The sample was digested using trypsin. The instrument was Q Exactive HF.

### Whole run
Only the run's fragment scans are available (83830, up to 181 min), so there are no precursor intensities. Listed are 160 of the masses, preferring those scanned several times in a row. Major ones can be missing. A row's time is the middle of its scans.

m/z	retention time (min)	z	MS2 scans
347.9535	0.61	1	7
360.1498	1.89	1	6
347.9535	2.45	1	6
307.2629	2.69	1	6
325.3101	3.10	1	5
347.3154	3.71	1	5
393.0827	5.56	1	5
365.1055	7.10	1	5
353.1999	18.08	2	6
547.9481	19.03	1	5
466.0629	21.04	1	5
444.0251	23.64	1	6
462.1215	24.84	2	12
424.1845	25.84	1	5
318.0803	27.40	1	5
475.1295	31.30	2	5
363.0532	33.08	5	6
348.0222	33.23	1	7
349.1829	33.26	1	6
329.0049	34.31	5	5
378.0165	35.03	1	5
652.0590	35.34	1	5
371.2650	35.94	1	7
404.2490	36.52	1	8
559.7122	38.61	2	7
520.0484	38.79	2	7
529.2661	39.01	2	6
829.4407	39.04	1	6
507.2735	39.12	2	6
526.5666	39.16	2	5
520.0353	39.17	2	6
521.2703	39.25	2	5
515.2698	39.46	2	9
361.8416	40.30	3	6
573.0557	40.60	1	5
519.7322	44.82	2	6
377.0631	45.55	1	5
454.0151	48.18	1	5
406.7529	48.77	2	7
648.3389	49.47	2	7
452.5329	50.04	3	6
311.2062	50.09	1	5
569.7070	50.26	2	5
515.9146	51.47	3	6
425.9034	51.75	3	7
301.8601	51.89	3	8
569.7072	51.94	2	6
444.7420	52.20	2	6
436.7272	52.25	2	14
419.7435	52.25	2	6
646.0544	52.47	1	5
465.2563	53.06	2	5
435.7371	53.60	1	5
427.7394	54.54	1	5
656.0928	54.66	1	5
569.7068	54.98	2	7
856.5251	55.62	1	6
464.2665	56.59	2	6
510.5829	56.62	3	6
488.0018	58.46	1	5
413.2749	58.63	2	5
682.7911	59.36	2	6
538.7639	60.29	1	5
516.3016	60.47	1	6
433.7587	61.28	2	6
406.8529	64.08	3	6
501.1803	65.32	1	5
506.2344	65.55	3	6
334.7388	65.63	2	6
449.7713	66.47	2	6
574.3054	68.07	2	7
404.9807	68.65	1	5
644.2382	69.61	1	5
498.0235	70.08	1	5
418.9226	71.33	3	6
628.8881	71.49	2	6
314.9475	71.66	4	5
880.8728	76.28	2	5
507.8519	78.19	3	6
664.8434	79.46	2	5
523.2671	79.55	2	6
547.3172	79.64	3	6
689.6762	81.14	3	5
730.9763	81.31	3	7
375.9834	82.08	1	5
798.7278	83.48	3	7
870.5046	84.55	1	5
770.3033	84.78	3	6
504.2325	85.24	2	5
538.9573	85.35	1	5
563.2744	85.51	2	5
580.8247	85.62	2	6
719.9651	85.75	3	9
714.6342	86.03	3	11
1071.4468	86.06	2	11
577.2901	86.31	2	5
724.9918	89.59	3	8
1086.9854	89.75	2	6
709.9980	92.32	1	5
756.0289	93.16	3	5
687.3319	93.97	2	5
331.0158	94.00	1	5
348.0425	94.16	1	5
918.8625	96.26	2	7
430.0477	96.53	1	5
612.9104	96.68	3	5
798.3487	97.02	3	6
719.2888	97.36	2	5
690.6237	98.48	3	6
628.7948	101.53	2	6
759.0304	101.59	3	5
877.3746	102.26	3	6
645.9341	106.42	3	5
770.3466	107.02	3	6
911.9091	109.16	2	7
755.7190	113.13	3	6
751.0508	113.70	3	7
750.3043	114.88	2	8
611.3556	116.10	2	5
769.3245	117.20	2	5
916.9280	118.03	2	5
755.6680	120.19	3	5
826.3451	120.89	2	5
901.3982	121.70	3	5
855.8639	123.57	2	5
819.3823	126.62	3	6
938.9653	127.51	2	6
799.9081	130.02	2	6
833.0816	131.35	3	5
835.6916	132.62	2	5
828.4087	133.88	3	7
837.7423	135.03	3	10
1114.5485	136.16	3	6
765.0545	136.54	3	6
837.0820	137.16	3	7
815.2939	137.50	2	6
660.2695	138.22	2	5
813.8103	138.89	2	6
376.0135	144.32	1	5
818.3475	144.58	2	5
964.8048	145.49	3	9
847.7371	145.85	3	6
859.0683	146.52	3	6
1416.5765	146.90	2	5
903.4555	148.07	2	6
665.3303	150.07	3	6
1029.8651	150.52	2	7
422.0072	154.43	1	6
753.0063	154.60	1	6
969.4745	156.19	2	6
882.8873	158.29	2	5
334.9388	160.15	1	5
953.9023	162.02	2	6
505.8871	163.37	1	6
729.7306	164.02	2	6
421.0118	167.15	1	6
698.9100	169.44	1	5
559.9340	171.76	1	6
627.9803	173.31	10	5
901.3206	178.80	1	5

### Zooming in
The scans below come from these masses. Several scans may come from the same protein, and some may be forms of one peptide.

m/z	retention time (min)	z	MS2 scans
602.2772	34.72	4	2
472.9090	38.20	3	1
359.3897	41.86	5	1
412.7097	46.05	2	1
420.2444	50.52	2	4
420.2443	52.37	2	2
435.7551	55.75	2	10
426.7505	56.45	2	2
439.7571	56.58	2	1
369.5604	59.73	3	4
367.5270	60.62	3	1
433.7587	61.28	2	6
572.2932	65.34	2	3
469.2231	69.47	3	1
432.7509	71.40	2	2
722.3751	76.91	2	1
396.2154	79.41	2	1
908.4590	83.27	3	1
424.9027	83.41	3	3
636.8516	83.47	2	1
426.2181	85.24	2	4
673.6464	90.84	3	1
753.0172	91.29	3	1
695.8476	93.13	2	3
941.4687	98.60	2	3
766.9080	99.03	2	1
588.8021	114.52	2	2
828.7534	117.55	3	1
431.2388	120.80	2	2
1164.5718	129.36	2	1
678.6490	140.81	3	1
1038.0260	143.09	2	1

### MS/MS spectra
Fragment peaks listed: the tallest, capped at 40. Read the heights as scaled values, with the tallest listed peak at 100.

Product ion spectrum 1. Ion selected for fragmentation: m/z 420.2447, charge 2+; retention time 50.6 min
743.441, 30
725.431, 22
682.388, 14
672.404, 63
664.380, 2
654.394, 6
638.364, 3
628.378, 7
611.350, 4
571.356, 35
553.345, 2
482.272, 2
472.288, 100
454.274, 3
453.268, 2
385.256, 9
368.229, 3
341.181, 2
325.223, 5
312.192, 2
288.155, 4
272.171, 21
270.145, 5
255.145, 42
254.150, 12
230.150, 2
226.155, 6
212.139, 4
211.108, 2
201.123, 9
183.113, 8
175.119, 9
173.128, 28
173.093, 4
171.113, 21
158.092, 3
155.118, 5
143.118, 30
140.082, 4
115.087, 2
ID: VGPPELAR with an M+1 precursor (prob. 30%); or QLPDLPR with an M+1 precursor (prob. 10%); or anything else (prob. 60%)
Fragment ions for the first candidate:
- 175.119: y1
- 682.388: y6
- 254.150: b3
- 664.380: b7
- 158.092: y1-NH3
- 226.155: a3

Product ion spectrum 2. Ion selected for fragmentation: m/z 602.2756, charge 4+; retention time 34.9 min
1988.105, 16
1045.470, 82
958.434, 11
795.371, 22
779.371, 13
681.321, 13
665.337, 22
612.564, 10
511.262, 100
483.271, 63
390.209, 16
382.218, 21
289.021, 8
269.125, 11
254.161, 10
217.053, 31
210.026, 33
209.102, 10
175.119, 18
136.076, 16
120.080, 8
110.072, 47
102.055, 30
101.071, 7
ID: RPGAEPGNEGSTAHSYNQYSQR (prob. 99%)
Fragment ions:
- 175.119: y1
- 390.209: y3
- 681.321: y5
- 795.371: y6
- 958.434: y7
- 1045.470: y8
- 254.161: b2
- 382.218: b4
- 511.262: b5
- 665.337: b7
- 779.371: b8
- 209.102: internal AH
- 269.125: internal PGN
- 101.071: imm(Q)
- 102.055: imm(E)
- 110.072: imm(H)
- 136.076: imm(Y)

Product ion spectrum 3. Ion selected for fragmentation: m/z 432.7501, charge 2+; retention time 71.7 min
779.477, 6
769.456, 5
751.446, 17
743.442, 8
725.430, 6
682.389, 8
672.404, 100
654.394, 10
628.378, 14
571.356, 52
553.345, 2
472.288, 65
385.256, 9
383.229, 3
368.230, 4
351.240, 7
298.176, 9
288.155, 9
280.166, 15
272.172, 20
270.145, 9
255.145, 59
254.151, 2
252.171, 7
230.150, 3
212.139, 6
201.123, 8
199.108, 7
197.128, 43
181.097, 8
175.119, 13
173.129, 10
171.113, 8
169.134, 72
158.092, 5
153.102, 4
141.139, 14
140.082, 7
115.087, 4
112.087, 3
ID: none found

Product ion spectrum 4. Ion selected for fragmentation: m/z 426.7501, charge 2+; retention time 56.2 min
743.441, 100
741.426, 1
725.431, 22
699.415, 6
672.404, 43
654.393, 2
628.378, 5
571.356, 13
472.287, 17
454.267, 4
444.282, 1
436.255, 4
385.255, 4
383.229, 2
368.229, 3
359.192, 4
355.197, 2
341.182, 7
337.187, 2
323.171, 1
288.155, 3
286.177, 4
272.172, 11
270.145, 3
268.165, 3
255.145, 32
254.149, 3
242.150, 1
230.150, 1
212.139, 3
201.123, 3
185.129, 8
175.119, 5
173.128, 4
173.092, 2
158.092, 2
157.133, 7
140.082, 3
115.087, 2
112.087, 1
ID: LAGPELPR (prob. 98%)
Fragment ions:
- 175.119: y1
- 272.172: y2
- 385.255: y3
- 185.129: b2
- 242.150: b3
- 158.092: y1-NH3
- 255.145: y2-NH3
- 368.229: y3-NH3
- 157.133: a2
- 112.087: imm(R-NH3)

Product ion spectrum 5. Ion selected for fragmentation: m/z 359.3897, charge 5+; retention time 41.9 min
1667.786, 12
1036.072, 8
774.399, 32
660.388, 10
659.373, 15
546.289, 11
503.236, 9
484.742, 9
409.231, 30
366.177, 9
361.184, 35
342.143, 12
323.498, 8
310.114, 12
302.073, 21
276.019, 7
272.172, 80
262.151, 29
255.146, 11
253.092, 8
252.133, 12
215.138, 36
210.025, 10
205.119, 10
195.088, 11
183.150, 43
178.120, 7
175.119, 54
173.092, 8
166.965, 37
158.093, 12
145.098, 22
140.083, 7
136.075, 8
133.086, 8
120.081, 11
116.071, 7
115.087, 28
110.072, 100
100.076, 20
ID: ATPIANGSLGHDIHHPR (prob. 99%)
Fragment ions:
- 175.119: y1
- 272.172: y2
- 409.231: y3
- 205.119: y3++
- 546.289: y4
- 659.373: y5
- 774.399: y6
- 484.742: y8++
- 323.498: y8+++
- 173.092: b2
- 158.093: y1-NH3
- 255.146: y2-NH3
- 252.133: b3-H2O
- 145.098: a2
- 195.088: internal GH
- 253.092: internal HD
- 310.114: internal GHD
- 366.177: internal HDI
- 503.236: internal HDIH
- 110.072: imm(H)

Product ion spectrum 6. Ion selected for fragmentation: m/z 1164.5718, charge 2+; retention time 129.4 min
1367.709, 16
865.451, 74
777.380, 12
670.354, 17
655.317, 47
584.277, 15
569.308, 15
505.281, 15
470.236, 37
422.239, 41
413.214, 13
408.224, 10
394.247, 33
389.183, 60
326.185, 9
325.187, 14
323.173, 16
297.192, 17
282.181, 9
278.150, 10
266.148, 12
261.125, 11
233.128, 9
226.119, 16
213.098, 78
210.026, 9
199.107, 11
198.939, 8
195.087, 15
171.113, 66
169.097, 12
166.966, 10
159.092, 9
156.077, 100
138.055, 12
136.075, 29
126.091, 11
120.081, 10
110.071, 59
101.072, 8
ID: TPPAGVFYQGWSATPIANGSLGH (prob. 90%)
Fragment ions:
- 156.077: y1
- 213.098: y2
- 326.185: y3
- 413.214: y4
- 470.236: y5
- 584.277: y6
- 655.317: y7
- 865.451: y9
- 199.107: b2
- 670.354: b7
- 195.087: y2-H2O
- 278.150: b3-H2O
- 505.281: b6-H2O
- 171.113: a2
- 169.097: internal PA
- 226.119: internal PAG
- 266.148: internal PPA
- 282.181: internal PIA
- 323.173: internal PPAG
- 325.187: internal PAGV
- 422.239: internal PPAGV
- 569.308: internal PPAGVF
- 101.072: imm(Q)
- 110.071: imm(H)
- 120.081: imm(F)
- 136.075: imm(Y)
- 159.092: imm(W)

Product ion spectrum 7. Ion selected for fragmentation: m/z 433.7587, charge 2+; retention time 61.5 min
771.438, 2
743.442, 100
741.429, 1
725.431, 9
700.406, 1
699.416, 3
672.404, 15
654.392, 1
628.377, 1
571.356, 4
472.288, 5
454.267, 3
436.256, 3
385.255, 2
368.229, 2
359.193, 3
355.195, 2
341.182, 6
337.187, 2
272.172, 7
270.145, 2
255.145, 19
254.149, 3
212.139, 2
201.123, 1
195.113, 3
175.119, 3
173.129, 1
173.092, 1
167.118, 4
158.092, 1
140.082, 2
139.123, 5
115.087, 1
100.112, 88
ID: ALPAELPR (prob. 75%); or PPSLSPLR (prob. 15%)
Fragment ions for the first candidate:
- 175.119: y1
- 272.172: y2
- 385.255: y3
- 158.092: y1-NH3
- 255.145: y2-NH3
- 368.229: y3-NH3
- 167.118: b2-H2O

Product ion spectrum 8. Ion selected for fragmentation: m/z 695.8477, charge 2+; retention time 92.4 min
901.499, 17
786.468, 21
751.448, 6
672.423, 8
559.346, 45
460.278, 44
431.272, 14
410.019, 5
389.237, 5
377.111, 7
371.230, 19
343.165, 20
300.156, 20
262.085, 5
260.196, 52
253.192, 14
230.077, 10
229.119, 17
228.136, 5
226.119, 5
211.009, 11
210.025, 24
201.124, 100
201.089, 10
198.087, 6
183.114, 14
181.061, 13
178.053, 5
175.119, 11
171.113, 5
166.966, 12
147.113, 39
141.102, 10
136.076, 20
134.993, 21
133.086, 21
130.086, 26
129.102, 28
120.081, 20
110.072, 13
ID: DLNM(+15.99)DNIVAEIK (prob. 99%)
Fragment ions:
- 147.113: y1
- 260.196: y2
- 389.237: y3
- 460.278: y4
- 559.346: y5
- 672.423: y6
- 786.468: y7
- 901.499: y8
- 229.119: b2
- 343.165: b3
- 129.102: y1-H2O
- 130.086: y1-NH3
- 371.230: y3-H2O
- 201.124: a2
- 171.113: internal VA
- 201.089: internal AE
- 228.136: internal LN
- 230.077: internal DN
- 262.085: internal NM(+15.99)
- 300.156: internal VAE
- 377.111: internal NM(+15.99)D

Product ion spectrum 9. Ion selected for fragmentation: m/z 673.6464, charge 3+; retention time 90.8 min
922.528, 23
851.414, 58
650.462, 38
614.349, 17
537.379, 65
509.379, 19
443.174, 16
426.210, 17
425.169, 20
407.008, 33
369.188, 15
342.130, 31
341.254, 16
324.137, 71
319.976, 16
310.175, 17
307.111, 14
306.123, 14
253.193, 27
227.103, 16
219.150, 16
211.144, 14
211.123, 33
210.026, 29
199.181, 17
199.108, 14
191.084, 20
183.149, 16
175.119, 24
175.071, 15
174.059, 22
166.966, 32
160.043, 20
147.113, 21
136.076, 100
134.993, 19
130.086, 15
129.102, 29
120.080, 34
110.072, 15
ID: FVQSDDVDYVPEDTVYK (prob. 60%); or anything else (prob. 40%)
Fragment ions:
- 147.113: y1
- 310.175: y2
- 851.414: y7
- 426.210: y7++
- 129.102: y1-H2O
- 130.086: y1-NH3
- 219.150: a2
- 342.130: internal PED
- 443.174: internal PEDT
- 120.080: imm(F)
- 136.076: imm(Y)

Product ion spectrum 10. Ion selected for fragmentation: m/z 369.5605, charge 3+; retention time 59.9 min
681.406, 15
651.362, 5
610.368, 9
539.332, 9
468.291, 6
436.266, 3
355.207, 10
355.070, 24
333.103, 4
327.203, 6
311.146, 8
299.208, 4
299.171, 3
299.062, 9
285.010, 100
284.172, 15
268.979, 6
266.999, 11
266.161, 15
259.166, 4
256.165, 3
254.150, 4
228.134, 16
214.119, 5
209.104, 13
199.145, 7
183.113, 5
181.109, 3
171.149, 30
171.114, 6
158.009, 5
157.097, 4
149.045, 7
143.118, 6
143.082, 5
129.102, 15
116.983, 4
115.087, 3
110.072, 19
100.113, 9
ID: AALPIGSRPPK (prob. 55%); or anything else (prob. 45%)
Fragment ions:
- 171.114: y3++
- 143.082: b2
- 256.165: b3
- 610.368: b7
- 129.102: y1-H2O
- 115.087: a2

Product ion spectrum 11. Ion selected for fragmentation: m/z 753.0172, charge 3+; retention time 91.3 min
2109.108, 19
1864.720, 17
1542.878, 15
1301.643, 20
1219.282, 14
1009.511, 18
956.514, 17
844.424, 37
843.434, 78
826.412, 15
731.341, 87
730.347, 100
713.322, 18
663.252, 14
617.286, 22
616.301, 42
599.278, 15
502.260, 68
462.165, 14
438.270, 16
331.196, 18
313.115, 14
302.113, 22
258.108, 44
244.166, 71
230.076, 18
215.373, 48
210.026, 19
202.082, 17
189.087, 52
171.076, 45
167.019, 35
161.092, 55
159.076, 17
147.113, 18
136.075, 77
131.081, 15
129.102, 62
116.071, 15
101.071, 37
ID: TSSADGGSYICTGTLLNNGNSPK (prob. 90%)
Fragment ions:
- 147.113: y1
- 244.166: y2
- 331.196: y3
- 502.260: y5
- 616.301: y6
- 730.347: y7
- 843.434: y8
- 956.514: y9
- 189.087: b2
- 663.252: b8
- 129.102: y1-H2O
- 599.278: y6-NH3
- 713.322: y7-NH3
- 826.412: y8-NH3
- 171.076: b2-H2O
- 258.108: b3-H2O
- 161.092: a2
- 131.081: internal SA-CO
- 159.076: internal SA
- 202.082: internal NS
- 230.076: internal DGG
- 136.075: imm(Y)

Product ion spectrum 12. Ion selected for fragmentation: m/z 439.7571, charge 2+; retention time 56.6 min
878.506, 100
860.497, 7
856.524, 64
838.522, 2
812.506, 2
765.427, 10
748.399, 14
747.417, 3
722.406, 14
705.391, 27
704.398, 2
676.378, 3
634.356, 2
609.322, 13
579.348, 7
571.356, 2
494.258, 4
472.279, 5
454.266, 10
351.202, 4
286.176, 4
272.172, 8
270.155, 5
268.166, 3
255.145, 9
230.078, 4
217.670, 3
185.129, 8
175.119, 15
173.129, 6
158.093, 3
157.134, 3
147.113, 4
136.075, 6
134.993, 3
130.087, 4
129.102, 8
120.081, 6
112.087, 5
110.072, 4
ID: no peptide assigned

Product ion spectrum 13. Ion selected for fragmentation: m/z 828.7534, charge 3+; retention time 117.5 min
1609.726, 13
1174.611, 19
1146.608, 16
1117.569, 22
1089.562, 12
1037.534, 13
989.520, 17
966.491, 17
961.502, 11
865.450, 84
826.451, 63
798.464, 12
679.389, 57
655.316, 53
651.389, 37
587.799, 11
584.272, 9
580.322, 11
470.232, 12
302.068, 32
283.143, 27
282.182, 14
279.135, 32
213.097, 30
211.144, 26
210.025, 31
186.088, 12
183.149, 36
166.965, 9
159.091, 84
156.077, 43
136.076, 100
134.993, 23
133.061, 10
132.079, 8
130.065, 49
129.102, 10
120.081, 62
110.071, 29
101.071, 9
Relative to scan 6, this peptide measures about 156.11 Da heavier. The peaks in common include that scan's y1, y2, y5, y6, y7 and y9. Moved by the same mass: scan 6's b7 to 826.451 (b8 here).
ID: RTPPAGVFYQGWSATPIANGSLGH (prob. 99%)
Fragment ions:
- 156.077: y1
- 213.097: y2
- 470.232: y5
- 584.272: y6
- 655.316: y7
- 865.450: y9
- 966.491: y10
- 1037.534: y11
- 580.322: b6
- 679.389: b7
- 826.451: b8
- 989.520: b9
- 1117.569: b10
- 1174.611: b11
- 587.799: b11++
- 651.389: a7
- 798.464: a8
- 1146.608: a11
- 183.149: internal PI-CO
- 186.088: internal QG
- 211.144: internal PI
- 282.182: internal PIA
- 101.071: imm(Q)
- 110.071: imm(H)
- 120.081: imm(F)
- 136.076: imm(Y)
- 159.091: imm(W)

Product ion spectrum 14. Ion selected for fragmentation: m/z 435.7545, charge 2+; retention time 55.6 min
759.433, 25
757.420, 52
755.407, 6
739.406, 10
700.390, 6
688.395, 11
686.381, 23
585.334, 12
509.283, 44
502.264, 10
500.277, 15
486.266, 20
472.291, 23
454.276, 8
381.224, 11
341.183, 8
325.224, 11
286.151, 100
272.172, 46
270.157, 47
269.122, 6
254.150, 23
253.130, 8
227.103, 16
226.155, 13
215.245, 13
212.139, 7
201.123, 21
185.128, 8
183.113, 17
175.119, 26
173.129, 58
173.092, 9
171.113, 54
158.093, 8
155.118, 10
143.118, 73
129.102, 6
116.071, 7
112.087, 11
ID: LTAVDVPR (prob. 65%); or LAVSQ(+0.98)VPR (prob. 25%)
Protein: RNA-dependent RNA polymerase (IscW_ISCW018089, B7PEG3), if the peptide is right
Fragment ions for the first candidate:
- 175.119: y1
- 272.172: y2
- 486.266: y4
- 585.334: y5
- 757.420: y7
- 500.277: b5
- 158.093: y1-NH3
- 739.406: y7-H2O
- 112.087: imm(R-NH3)

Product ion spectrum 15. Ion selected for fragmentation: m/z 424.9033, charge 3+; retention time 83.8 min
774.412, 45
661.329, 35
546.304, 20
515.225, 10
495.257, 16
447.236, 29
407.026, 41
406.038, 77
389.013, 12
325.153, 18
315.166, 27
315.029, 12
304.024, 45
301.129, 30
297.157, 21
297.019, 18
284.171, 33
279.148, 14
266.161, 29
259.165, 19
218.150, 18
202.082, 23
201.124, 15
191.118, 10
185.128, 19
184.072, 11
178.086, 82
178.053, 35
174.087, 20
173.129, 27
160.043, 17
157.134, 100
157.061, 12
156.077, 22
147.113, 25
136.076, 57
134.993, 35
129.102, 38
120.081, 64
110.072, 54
ID: AINSLIDVYHK (prob. 99%)
Fragment ions:
- 147.113: y1
- 284.171: y2
- 447.236: y3
- 546.304: y4
- 661.329: y5
- 774.412: y6
- 185.128: b2
- 129.102: y1-H2O
- 266.161: y2-H2O
- 157.134: a2
- 297.157: internal INS-H2O
- 315.166: internal INS
- 515.225: internal DVYH
- 110.072: imm(H)
- 136.076: imm(Y)

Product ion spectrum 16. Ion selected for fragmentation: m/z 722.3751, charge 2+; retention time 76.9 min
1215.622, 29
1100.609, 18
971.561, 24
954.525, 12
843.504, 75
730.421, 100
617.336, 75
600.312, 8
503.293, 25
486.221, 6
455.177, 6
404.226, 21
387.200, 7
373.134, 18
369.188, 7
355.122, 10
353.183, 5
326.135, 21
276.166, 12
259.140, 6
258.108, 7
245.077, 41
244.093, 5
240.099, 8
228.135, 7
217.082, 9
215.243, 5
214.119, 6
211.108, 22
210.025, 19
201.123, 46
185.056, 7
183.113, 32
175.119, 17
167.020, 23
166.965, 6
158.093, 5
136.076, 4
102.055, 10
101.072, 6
ID: EVDEQLLNVQTR (prob. 99%)
Fragment ions:
- 175.119: y1
- 276.166: y2
- 404.226: y3
- 503.293: y4
- 617.336: y5
- 730.421: y6
- 843.504: y7
- 971.561: y8
- 1100.609: y9
- 1215.622: y10
- 158.093: y1-NH3
- 259.140: y2-NH3
- 387.200: y3-NH3
- 600.312: y5-NH3
- 211.108: b2-H2O
- 326.135: b3-H2O
- 455.177: b4-H2O
- 102.055: a1
- 201.123: a2
- 214.119: internal NV
- 217.082: internal DE-CO
- 228.135: internal LN
- 240.099: internal EQ-H2O
- 245.077: internal DE
- 258.108: internal EQ
- 355.122: internal DEQ-H2O
- 373.134: internal DEQ
- 486.221: internal DEQL
- 101.072: imm(Q)

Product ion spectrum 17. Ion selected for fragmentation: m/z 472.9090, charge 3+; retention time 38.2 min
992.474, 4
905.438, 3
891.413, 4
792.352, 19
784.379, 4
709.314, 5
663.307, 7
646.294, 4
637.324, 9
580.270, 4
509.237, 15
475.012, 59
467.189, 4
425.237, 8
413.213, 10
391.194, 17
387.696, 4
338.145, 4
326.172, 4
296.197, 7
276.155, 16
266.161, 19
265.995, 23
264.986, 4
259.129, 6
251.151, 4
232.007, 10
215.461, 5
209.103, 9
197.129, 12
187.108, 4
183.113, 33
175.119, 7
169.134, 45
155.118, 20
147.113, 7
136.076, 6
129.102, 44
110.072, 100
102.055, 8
ID: (+26.02)-VGLEAHEEIHKE (prob. 85%); or anything else (prob. 15%)
Fragment ions:
- 276.155: y2
- 413.213: y3
- 784.379: y6
- 992.474: y8
- 183.113: b2
- 296.197: b3
- 425.237: b4
- 891.413: b8
- 259.129: y2-NH3
- 637.324: y5-H2O
- 155.118: a2
- 338.145: internal EAH
- 467.189: internal EAHE
- 509.237: internal HEEI
- 102.055: imm(E)
- 110.072: imm(H)

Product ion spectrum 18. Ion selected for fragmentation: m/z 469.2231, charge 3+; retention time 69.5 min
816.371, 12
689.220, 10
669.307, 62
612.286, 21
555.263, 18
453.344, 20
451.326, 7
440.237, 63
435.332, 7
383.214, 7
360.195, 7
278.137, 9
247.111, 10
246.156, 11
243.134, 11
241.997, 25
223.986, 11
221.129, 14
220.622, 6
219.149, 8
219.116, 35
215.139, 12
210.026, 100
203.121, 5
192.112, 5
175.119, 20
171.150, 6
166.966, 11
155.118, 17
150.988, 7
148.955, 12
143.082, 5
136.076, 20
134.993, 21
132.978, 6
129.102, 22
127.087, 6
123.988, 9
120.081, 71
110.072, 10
ID: M(+15.99)VLETFGGDGHAR (prob. 99%)
Fragment ions:
- 175.119: y1
- 246.156: y2
- 383.214: y3
- 192.112: y3++
- 440.237: y4
- 220.622: y4++
- 555.263: y5
- 278.137: y5++
- 612.286: y6
- 669.307: y7
- 816.371: y8
- 247.111: b2
- 360.195: b3
- 219.116: a2
- 215.139: internal LE-CO
- 243.134: internal LE
- 110.072: imm(H)
- 120.081: imm(F)

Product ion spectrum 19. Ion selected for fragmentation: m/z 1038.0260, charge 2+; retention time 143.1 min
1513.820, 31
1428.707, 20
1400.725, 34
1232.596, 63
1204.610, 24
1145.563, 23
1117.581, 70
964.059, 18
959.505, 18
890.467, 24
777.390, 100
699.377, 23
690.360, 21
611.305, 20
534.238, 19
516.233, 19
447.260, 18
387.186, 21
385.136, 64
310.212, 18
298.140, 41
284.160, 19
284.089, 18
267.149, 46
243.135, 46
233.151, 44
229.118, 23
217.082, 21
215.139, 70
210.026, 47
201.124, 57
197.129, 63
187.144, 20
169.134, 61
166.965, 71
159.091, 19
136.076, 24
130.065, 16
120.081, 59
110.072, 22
ID: DLSLNRPYWSPVIEGDTL (prob. 90%)
Fragment ions:
- 233.151: y2
- 534.238: y5
- 229.118: b2
- 699.377: b6
- 959.505: b8
- 1145.563: b9
- 1232.596: b10
- 1428.707: b12
- 215.139: y2-H2O
- 387.186: y4-H2O
- 516.233: y5-H2O
- 298.140: b3-H2O
- 201.124: a2
- 1117.581: a9
- 1204.610: a10
- 1400.725: a12
- 284.160: internal SPV
- 310.212: internal PVI
- 611.305: internal PVIEGD
- 136.076: imm(Y)
- 159.091: imm(W)

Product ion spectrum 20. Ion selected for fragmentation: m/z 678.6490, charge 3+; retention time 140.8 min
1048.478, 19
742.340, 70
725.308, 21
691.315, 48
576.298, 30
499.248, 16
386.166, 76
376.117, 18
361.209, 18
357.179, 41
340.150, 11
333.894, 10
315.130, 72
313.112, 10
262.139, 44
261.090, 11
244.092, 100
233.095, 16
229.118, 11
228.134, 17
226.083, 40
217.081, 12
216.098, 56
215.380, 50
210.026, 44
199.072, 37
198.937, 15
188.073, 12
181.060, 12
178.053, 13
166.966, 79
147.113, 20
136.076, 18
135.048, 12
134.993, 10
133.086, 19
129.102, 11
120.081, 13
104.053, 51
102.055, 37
ID: NEAAINEIMEDLDTNVDK (prob. 99%)
Fragment ions:
- 147.113: y1
- 262.139: y2
- 361.209: y3
- 576.298: y5
- 1048.478: y9
- 244.092: b2
- 315.130: b3
- 386.166: b4
- 499.248: b5
- 742.340: b7
- 129.102: y1-H2O
- 226.083: b2-H2O
- 725.308: b7-NH3
- 216.098: a2
- 199.072: internal DT-H2O
- 217.081: internal DT
- 228.134: internal IN
- 229.118: internal DL
- 233.095: internal ME-CO
- 261.090: internal ME
- 357.179: internal INE
- 376.117: internal MED
- 102.055: imm(E)
- 104.053: imm(M)

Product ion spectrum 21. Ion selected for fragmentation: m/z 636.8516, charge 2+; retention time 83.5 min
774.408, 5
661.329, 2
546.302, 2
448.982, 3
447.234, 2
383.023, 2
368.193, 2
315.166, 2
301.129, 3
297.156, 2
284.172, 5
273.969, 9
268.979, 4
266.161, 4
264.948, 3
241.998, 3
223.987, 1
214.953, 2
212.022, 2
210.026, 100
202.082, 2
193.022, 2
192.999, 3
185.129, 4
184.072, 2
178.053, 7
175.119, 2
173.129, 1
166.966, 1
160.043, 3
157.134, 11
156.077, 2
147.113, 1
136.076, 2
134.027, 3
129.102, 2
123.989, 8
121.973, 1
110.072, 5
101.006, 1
The same neutral mass as scan 15, in a different charge state and at about the same time. The peaks in common include scan 15's b2, y1, y2, y3, y4, y5 and y6.
ID: AINSLIDVYHK (prob. 98%)
Fragment ions:
- 147.113: y1
- 284.172: y2
- 447.234: y3
- 546.302: y4
- 661.329: y5
- 774.408: y6
- 185.129: b2
- 129.102: y1-H2O
- 266.161: y2-H2O
- 368.193: b4-H2O
- 157.134: a2
- 110.072: imm(H)
- 136.076: imm(Y)

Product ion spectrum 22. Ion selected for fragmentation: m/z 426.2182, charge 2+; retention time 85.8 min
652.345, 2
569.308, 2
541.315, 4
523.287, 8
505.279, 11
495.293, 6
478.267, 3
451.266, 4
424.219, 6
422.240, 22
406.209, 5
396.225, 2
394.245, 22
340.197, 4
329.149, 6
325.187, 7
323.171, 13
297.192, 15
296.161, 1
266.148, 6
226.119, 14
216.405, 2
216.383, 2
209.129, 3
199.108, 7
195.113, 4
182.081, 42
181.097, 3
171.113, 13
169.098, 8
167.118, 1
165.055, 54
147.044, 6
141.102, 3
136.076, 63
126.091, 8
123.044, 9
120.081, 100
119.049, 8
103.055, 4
ID: TPPAGVFY (prob. 99%)
Fragment ions:
- 182.081: y1
- 329.149: y2
- 199.108: b2
- 296.161: b3
- 424.219: b5
- 523.287: b6
- 181.097: b2-H2O
- 406.209: b5-H2O
- 505.279: b6-H2O
- 652.345: b7-H2O
- 171.113: a2
- 396.225: a5
- 495.293: a6
- 141.102: internal PA-CO
- 167.118: internal PP-CO
- 169.098: internal PA
- 195.113: internal PP
- 226.119: internal PAG
- 266.148: internal PPA
- 323.171: internal PPAG
- 325.187: internal PAGV
- 422.240: internal PPAGV
- 569.308: internal PPAGVF
- 120.081: imm(F)
- 136.076: imm(Y)

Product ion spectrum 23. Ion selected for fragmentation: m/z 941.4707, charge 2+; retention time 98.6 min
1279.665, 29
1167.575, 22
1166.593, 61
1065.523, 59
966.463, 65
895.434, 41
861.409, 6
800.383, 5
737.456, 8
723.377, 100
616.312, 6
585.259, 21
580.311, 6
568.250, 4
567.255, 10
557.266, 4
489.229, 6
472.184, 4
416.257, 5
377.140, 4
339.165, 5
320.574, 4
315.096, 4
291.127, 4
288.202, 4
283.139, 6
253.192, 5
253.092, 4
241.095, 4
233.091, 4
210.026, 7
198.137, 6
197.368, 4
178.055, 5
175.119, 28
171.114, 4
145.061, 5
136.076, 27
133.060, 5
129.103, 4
ID: GGSSGSGLLTVAGDGSYQLR (prob. 90%)
Fragment ions:
- 175.119: y1
- 288.202: y2
- 416.257: y3
- 723.377: y6
- 895.434: y8
- 966.463: y9
- 1065.523: y10
- 1166.593: y11
- 1279.665: y12
- 472.184: b7-H2O
- 585.259: b8-H2O
- 145.061: internal GS
- 171.114: internal GL
- 136.076: imm(Y)

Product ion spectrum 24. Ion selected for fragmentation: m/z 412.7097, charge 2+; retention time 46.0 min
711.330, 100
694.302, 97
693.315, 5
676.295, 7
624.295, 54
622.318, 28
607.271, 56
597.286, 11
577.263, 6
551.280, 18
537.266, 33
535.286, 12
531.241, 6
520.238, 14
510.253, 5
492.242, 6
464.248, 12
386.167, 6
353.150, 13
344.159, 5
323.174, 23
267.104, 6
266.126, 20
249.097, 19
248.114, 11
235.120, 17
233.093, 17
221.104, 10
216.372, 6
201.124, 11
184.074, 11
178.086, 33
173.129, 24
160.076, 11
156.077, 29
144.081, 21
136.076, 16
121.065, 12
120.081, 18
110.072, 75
ID: ISSFS(+27.99)QK (prob. 45%); or TTASSTTR (prob. 15%); or anything else (prob. 40%)
Fragment ions for the first candidate:
- 537.266: y4
- 624.295: y5
- 711.330: y6
- 201.124: b2
- 520.238: y4-NH3
- 607.271: y5-NH3
- 693.315: y6-H2O
- 694.302: y6-NH3
- 173.129: a2
- 120.081: imm(F)

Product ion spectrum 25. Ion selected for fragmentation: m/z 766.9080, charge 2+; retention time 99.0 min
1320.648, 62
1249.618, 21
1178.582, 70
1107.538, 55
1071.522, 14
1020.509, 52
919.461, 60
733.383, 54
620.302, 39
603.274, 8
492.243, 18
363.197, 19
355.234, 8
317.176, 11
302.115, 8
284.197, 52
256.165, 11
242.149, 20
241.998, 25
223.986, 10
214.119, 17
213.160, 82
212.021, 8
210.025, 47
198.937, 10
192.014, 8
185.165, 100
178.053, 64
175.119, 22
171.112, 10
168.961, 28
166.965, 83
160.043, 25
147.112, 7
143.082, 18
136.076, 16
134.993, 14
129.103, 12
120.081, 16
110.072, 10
ID: LVAAASTWLQETSR (prob. 99%)
Fragment ions:
- 175.119: y1
- 363.197: y3
- 492.243: y4
- 620.302: y5
- 733.383: y6
- 919.461: y7
- 1020.509: y8
- 1107.538: y9
- 1178.582: y10
- 1249.618: y11
- 1320.648: y12
- 213.160: b2
- 284.197: b3
- 355.234: b4
- 603.274: y5-NH3
- 185.165: a2
- 143.082: internal AA
- 171.112: internal VA
- 214.119: internal AAA
- 242.149: internal LQ

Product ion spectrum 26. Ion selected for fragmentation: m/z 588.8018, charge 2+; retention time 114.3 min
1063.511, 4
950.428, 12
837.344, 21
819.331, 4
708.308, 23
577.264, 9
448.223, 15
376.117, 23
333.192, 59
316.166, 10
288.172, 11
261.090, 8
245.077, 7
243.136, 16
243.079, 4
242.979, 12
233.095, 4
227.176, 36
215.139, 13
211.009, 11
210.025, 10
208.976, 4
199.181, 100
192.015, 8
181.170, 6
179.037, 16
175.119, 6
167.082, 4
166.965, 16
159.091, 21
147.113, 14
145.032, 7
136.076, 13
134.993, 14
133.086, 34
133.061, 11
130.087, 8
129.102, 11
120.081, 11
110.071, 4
ID: LLIEMEDWK (prob. 99%)
Fragment ions:
- 147.113: y1
- 333.192: y2
- 448.223: y3
- 577.264: y4
- 708.308: y5
- 837.344: y6
- 950.428: y7
- 1063.511: y8
- 227.176: b2
- 129.102: y1-H2O
- 130.087: y1-NH3
- 316.166: y2-NH3
- 819.331: y6-H2O
- 199.181: a2
- 215.139: internal IE-CO
- 233.095: internal EM-CO
- 243.079: internal EM-H2O
- 243.136: internal IE
- 245.077: internal ED
- 261.090: internal EM
- 376.117: internal MED
- 159.091: imm(W)

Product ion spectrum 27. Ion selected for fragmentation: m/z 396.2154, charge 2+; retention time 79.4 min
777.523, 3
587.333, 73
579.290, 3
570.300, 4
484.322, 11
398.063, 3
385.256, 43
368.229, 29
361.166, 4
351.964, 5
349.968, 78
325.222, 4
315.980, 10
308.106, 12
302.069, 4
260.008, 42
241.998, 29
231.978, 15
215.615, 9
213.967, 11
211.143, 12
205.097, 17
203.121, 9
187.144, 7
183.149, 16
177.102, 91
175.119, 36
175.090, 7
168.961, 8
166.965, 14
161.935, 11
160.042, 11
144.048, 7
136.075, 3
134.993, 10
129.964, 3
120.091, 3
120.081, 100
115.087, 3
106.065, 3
ID: GFCVPIR (prob. 90%)
Fragment ions:
- 175.119: y1
- 385.256: y3
- 484.322: y4
- 587.333: y5
- 205.097: b2
- 308.106: b3
- 368.229: y3-NH3
- 177.102: a2
- 183.149: internal PI-CO
- 211.143: internal PI
- 120.081: imm(F)

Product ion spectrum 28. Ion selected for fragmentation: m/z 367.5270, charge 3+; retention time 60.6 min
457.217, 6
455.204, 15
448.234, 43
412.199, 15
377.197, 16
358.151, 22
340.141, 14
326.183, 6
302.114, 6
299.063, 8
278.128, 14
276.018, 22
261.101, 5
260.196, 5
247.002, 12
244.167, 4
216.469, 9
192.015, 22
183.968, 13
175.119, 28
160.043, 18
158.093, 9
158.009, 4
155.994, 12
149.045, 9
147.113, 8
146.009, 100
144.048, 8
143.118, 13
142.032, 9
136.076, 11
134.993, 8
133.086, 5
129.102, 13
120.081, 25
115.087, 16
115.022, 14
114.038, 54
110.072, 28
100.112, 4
ID: GYHVPVAVCR (prob. 90%)
Fragment ions:
- 175.119: y1
- 278.128: y2
- 377.197: y3
- 448.234: y4
- 358.151: b3
- 457.217: b4
- 158.093: y1-NH3
- 261.101: y2-NH3
- 340.141: b3-H2O
- 110.072: imm(H)
- 136.076: imm(Y)

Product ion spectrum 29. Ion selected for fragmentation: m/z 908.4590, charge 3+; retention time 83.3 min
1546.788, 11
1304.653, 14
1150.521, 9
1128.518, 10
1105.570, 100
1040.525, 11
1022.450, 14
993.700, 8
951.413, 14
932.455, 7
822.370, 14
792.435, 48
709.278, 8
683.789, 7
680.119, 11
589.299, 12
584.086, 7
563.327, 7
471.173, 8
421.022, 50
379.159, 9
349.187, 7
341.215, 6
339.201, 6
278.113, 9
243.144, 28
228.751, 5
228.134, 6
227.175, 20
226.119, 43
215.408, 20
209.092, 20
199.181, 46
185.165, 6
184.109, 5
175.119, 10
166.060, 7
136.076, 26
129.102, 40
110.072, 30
ID: ILNKPEDETHLEAQPTDASAQFIR (prob. 90%)
Fragment ions:
- 175.119: y1
- 563.327: y4
- 792.435: y7
- 1105.570: y10
- 1304.653: y12
- 1546.788: y14
- 227.175: b2
- 341.215: b3
- 1040.525: b9
- 589.299: b10++
- 339.201: b6-H2O++
- 199.181: a2
- 226.119: internal QP
- 228.134: internal LN
- 243.144: internal NK
- 471.173: internal PEDE
- 709.278: internal PEDETH
- 110.072: imm(H)

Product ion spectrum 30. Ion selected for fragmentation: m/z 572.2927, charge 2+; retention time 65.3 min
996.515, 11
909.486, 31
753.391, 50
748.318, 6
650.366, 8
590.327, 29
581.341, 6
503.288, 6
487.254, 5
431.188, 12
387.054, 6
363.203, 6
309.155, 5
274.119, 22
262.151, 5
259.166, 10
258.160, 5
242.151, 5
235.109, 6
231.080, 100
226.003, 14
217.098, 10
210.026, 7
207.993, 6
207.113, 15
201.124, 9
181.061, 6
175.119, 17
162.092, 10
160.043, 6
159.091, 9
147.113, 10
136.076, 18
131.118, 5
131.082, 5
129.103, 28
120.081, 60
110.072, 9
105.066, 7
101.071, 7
ID: FSGVYSQISR (prob. 99%)
Fragment ions:
- 175.119: y1
- 262.151: y2
- 590.327: y5
- 753.391: y6
- 909.486: y8
- 996.515: y9
- 235.109: b2
- 217.098: b2-H2O
- 274.119: b3-H2O
- 207.113: a2
- 201.124: internal IS
- 242.151: internal QI
- 101.071: imm(Q)
- 120.081: imm(F)
- 136.076: imm(Y)

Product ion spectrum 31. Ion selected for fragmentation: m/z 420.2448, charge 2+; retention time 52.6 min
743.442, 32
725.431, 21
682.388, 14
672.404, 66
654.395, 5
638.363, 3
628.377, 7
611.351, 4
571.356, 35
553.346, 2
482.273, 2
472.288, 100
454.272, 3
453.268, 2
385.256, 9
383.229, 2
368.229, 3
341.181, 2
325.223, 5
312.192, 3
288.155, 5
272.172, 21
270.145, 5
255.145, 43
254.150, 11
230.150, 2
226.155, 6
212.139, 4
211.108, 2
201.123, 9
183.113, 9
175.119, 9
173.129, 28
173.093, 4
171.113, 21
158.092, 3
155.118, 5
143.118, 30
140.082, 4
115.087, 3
ID: VGPPELAR with an M+1 precursor (prob. 45%); or PSRNLPR (prob. 25%); or anything else (prob. 30%)
Fragment ions for the first candidate:
- 175.119: y1
- 682.388: y6
- 254.150: b3
- 158.092: y1-NH3
- 226.155: a3

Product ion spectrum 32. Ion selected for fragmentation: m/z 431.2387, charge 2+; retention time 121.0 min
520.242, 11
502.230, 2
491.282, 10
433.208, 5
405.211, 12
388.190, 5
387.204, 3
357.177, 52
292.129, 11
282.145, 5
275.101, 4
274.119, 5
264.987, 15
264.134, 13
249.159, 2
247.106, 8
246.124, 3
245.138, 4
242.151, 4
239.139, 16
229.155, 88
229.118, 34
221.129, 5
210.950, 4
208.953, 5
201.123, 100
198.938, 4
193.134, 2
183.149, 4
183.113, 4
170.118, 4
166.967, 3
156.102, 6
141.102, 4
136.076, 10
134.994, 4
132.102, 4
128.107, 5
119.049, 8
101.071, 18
ID: DIQYLPL (prob. 95%)
Fragment ions:
- 132.102: y1
- 229.155: y2
- 229.118: b2
- 357.177: b3
- 520.242: b4
- 502.230: b4-H2O
- 201.123: a2
- 242.151: internal IQ
- 264.134: internal QY-CO
- 292.129: internal QY
- 405.211: internal IQY
- 101.071: imm(Q)
- 136.076: imm(Y)

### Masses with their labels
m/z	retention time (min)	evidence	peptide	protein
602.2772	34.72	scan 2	RPGAEPGNEGSTAHSYNQYSQR	-
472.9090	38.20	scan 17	(+26.02)-VGLEAHEEIHKE	-
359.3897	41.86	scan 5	ATPIANGSLGHDIHHPR	-
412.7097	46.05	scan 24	ISSFS(+27.99)QK (only a guess)	-
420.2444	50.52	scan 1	VGPPELAR with an M+1 precursor (only a guess)	-
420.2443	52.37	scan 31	VGPPELAR with an M+1 precursor (only a guess)	-
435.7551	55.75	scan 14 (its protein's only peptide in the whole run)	LTAVDVPR (uncertain)	RNA-dependent RNA polymerase (B7PEG3), if the peptide is right (rests on one peptide)
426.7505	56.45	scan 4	LAGPELPR	-
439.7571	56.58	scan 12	no label	-
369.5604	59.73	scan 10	AALPIGSRPPK (uncertain)	-
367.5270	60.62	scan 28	GYHVPVAVCR	-
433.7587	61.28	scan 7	ALPAELPR (uncertain)	-
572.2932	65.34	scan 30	FSGVYSQISR	-
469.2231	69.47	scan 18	M(+15.99)VLETFGGDGHAR	-
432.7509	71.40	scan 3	no label	-
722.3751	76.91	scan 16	EVDEQLLNVQTR	-
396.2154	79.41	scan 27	GFCVPIR	-
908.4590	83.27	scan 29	ILNKPEDETHLEAQPTDASAQFIR	-
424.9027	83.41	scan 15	AINSLIDVYHK	-
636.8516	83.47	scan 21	AINSLIDVYHK	-
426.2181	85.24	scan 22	TPPAGVFY	-
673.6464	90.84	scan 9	FVQSDDVDYVPEDTVYK (uncertain)	-
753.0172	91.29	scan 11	TSSADGGSYICTGTLLNNGNSPK	-
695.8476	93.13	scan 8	DLNM(+15.99)DNIVAEIK	-
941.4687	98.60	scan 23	GGSSGSGLLTVAGDGSYQLR	-
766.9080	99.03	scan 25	LVAAASTWLQETSR	-
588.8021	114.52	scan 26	LLIEMEDWK	-
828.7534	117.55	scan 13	RTPPAGVFYQGWSATPIANGSLGH	-
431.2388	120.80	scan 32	DIQYLPL	-
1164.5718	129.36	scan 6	TPPAGVFYQGWSATPIANGSLGH	-
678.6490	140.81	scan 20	NEAAINEIMEDLDTNVDK	-
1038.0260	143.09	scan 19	DLSLNRPYWSPVIEGDTL	-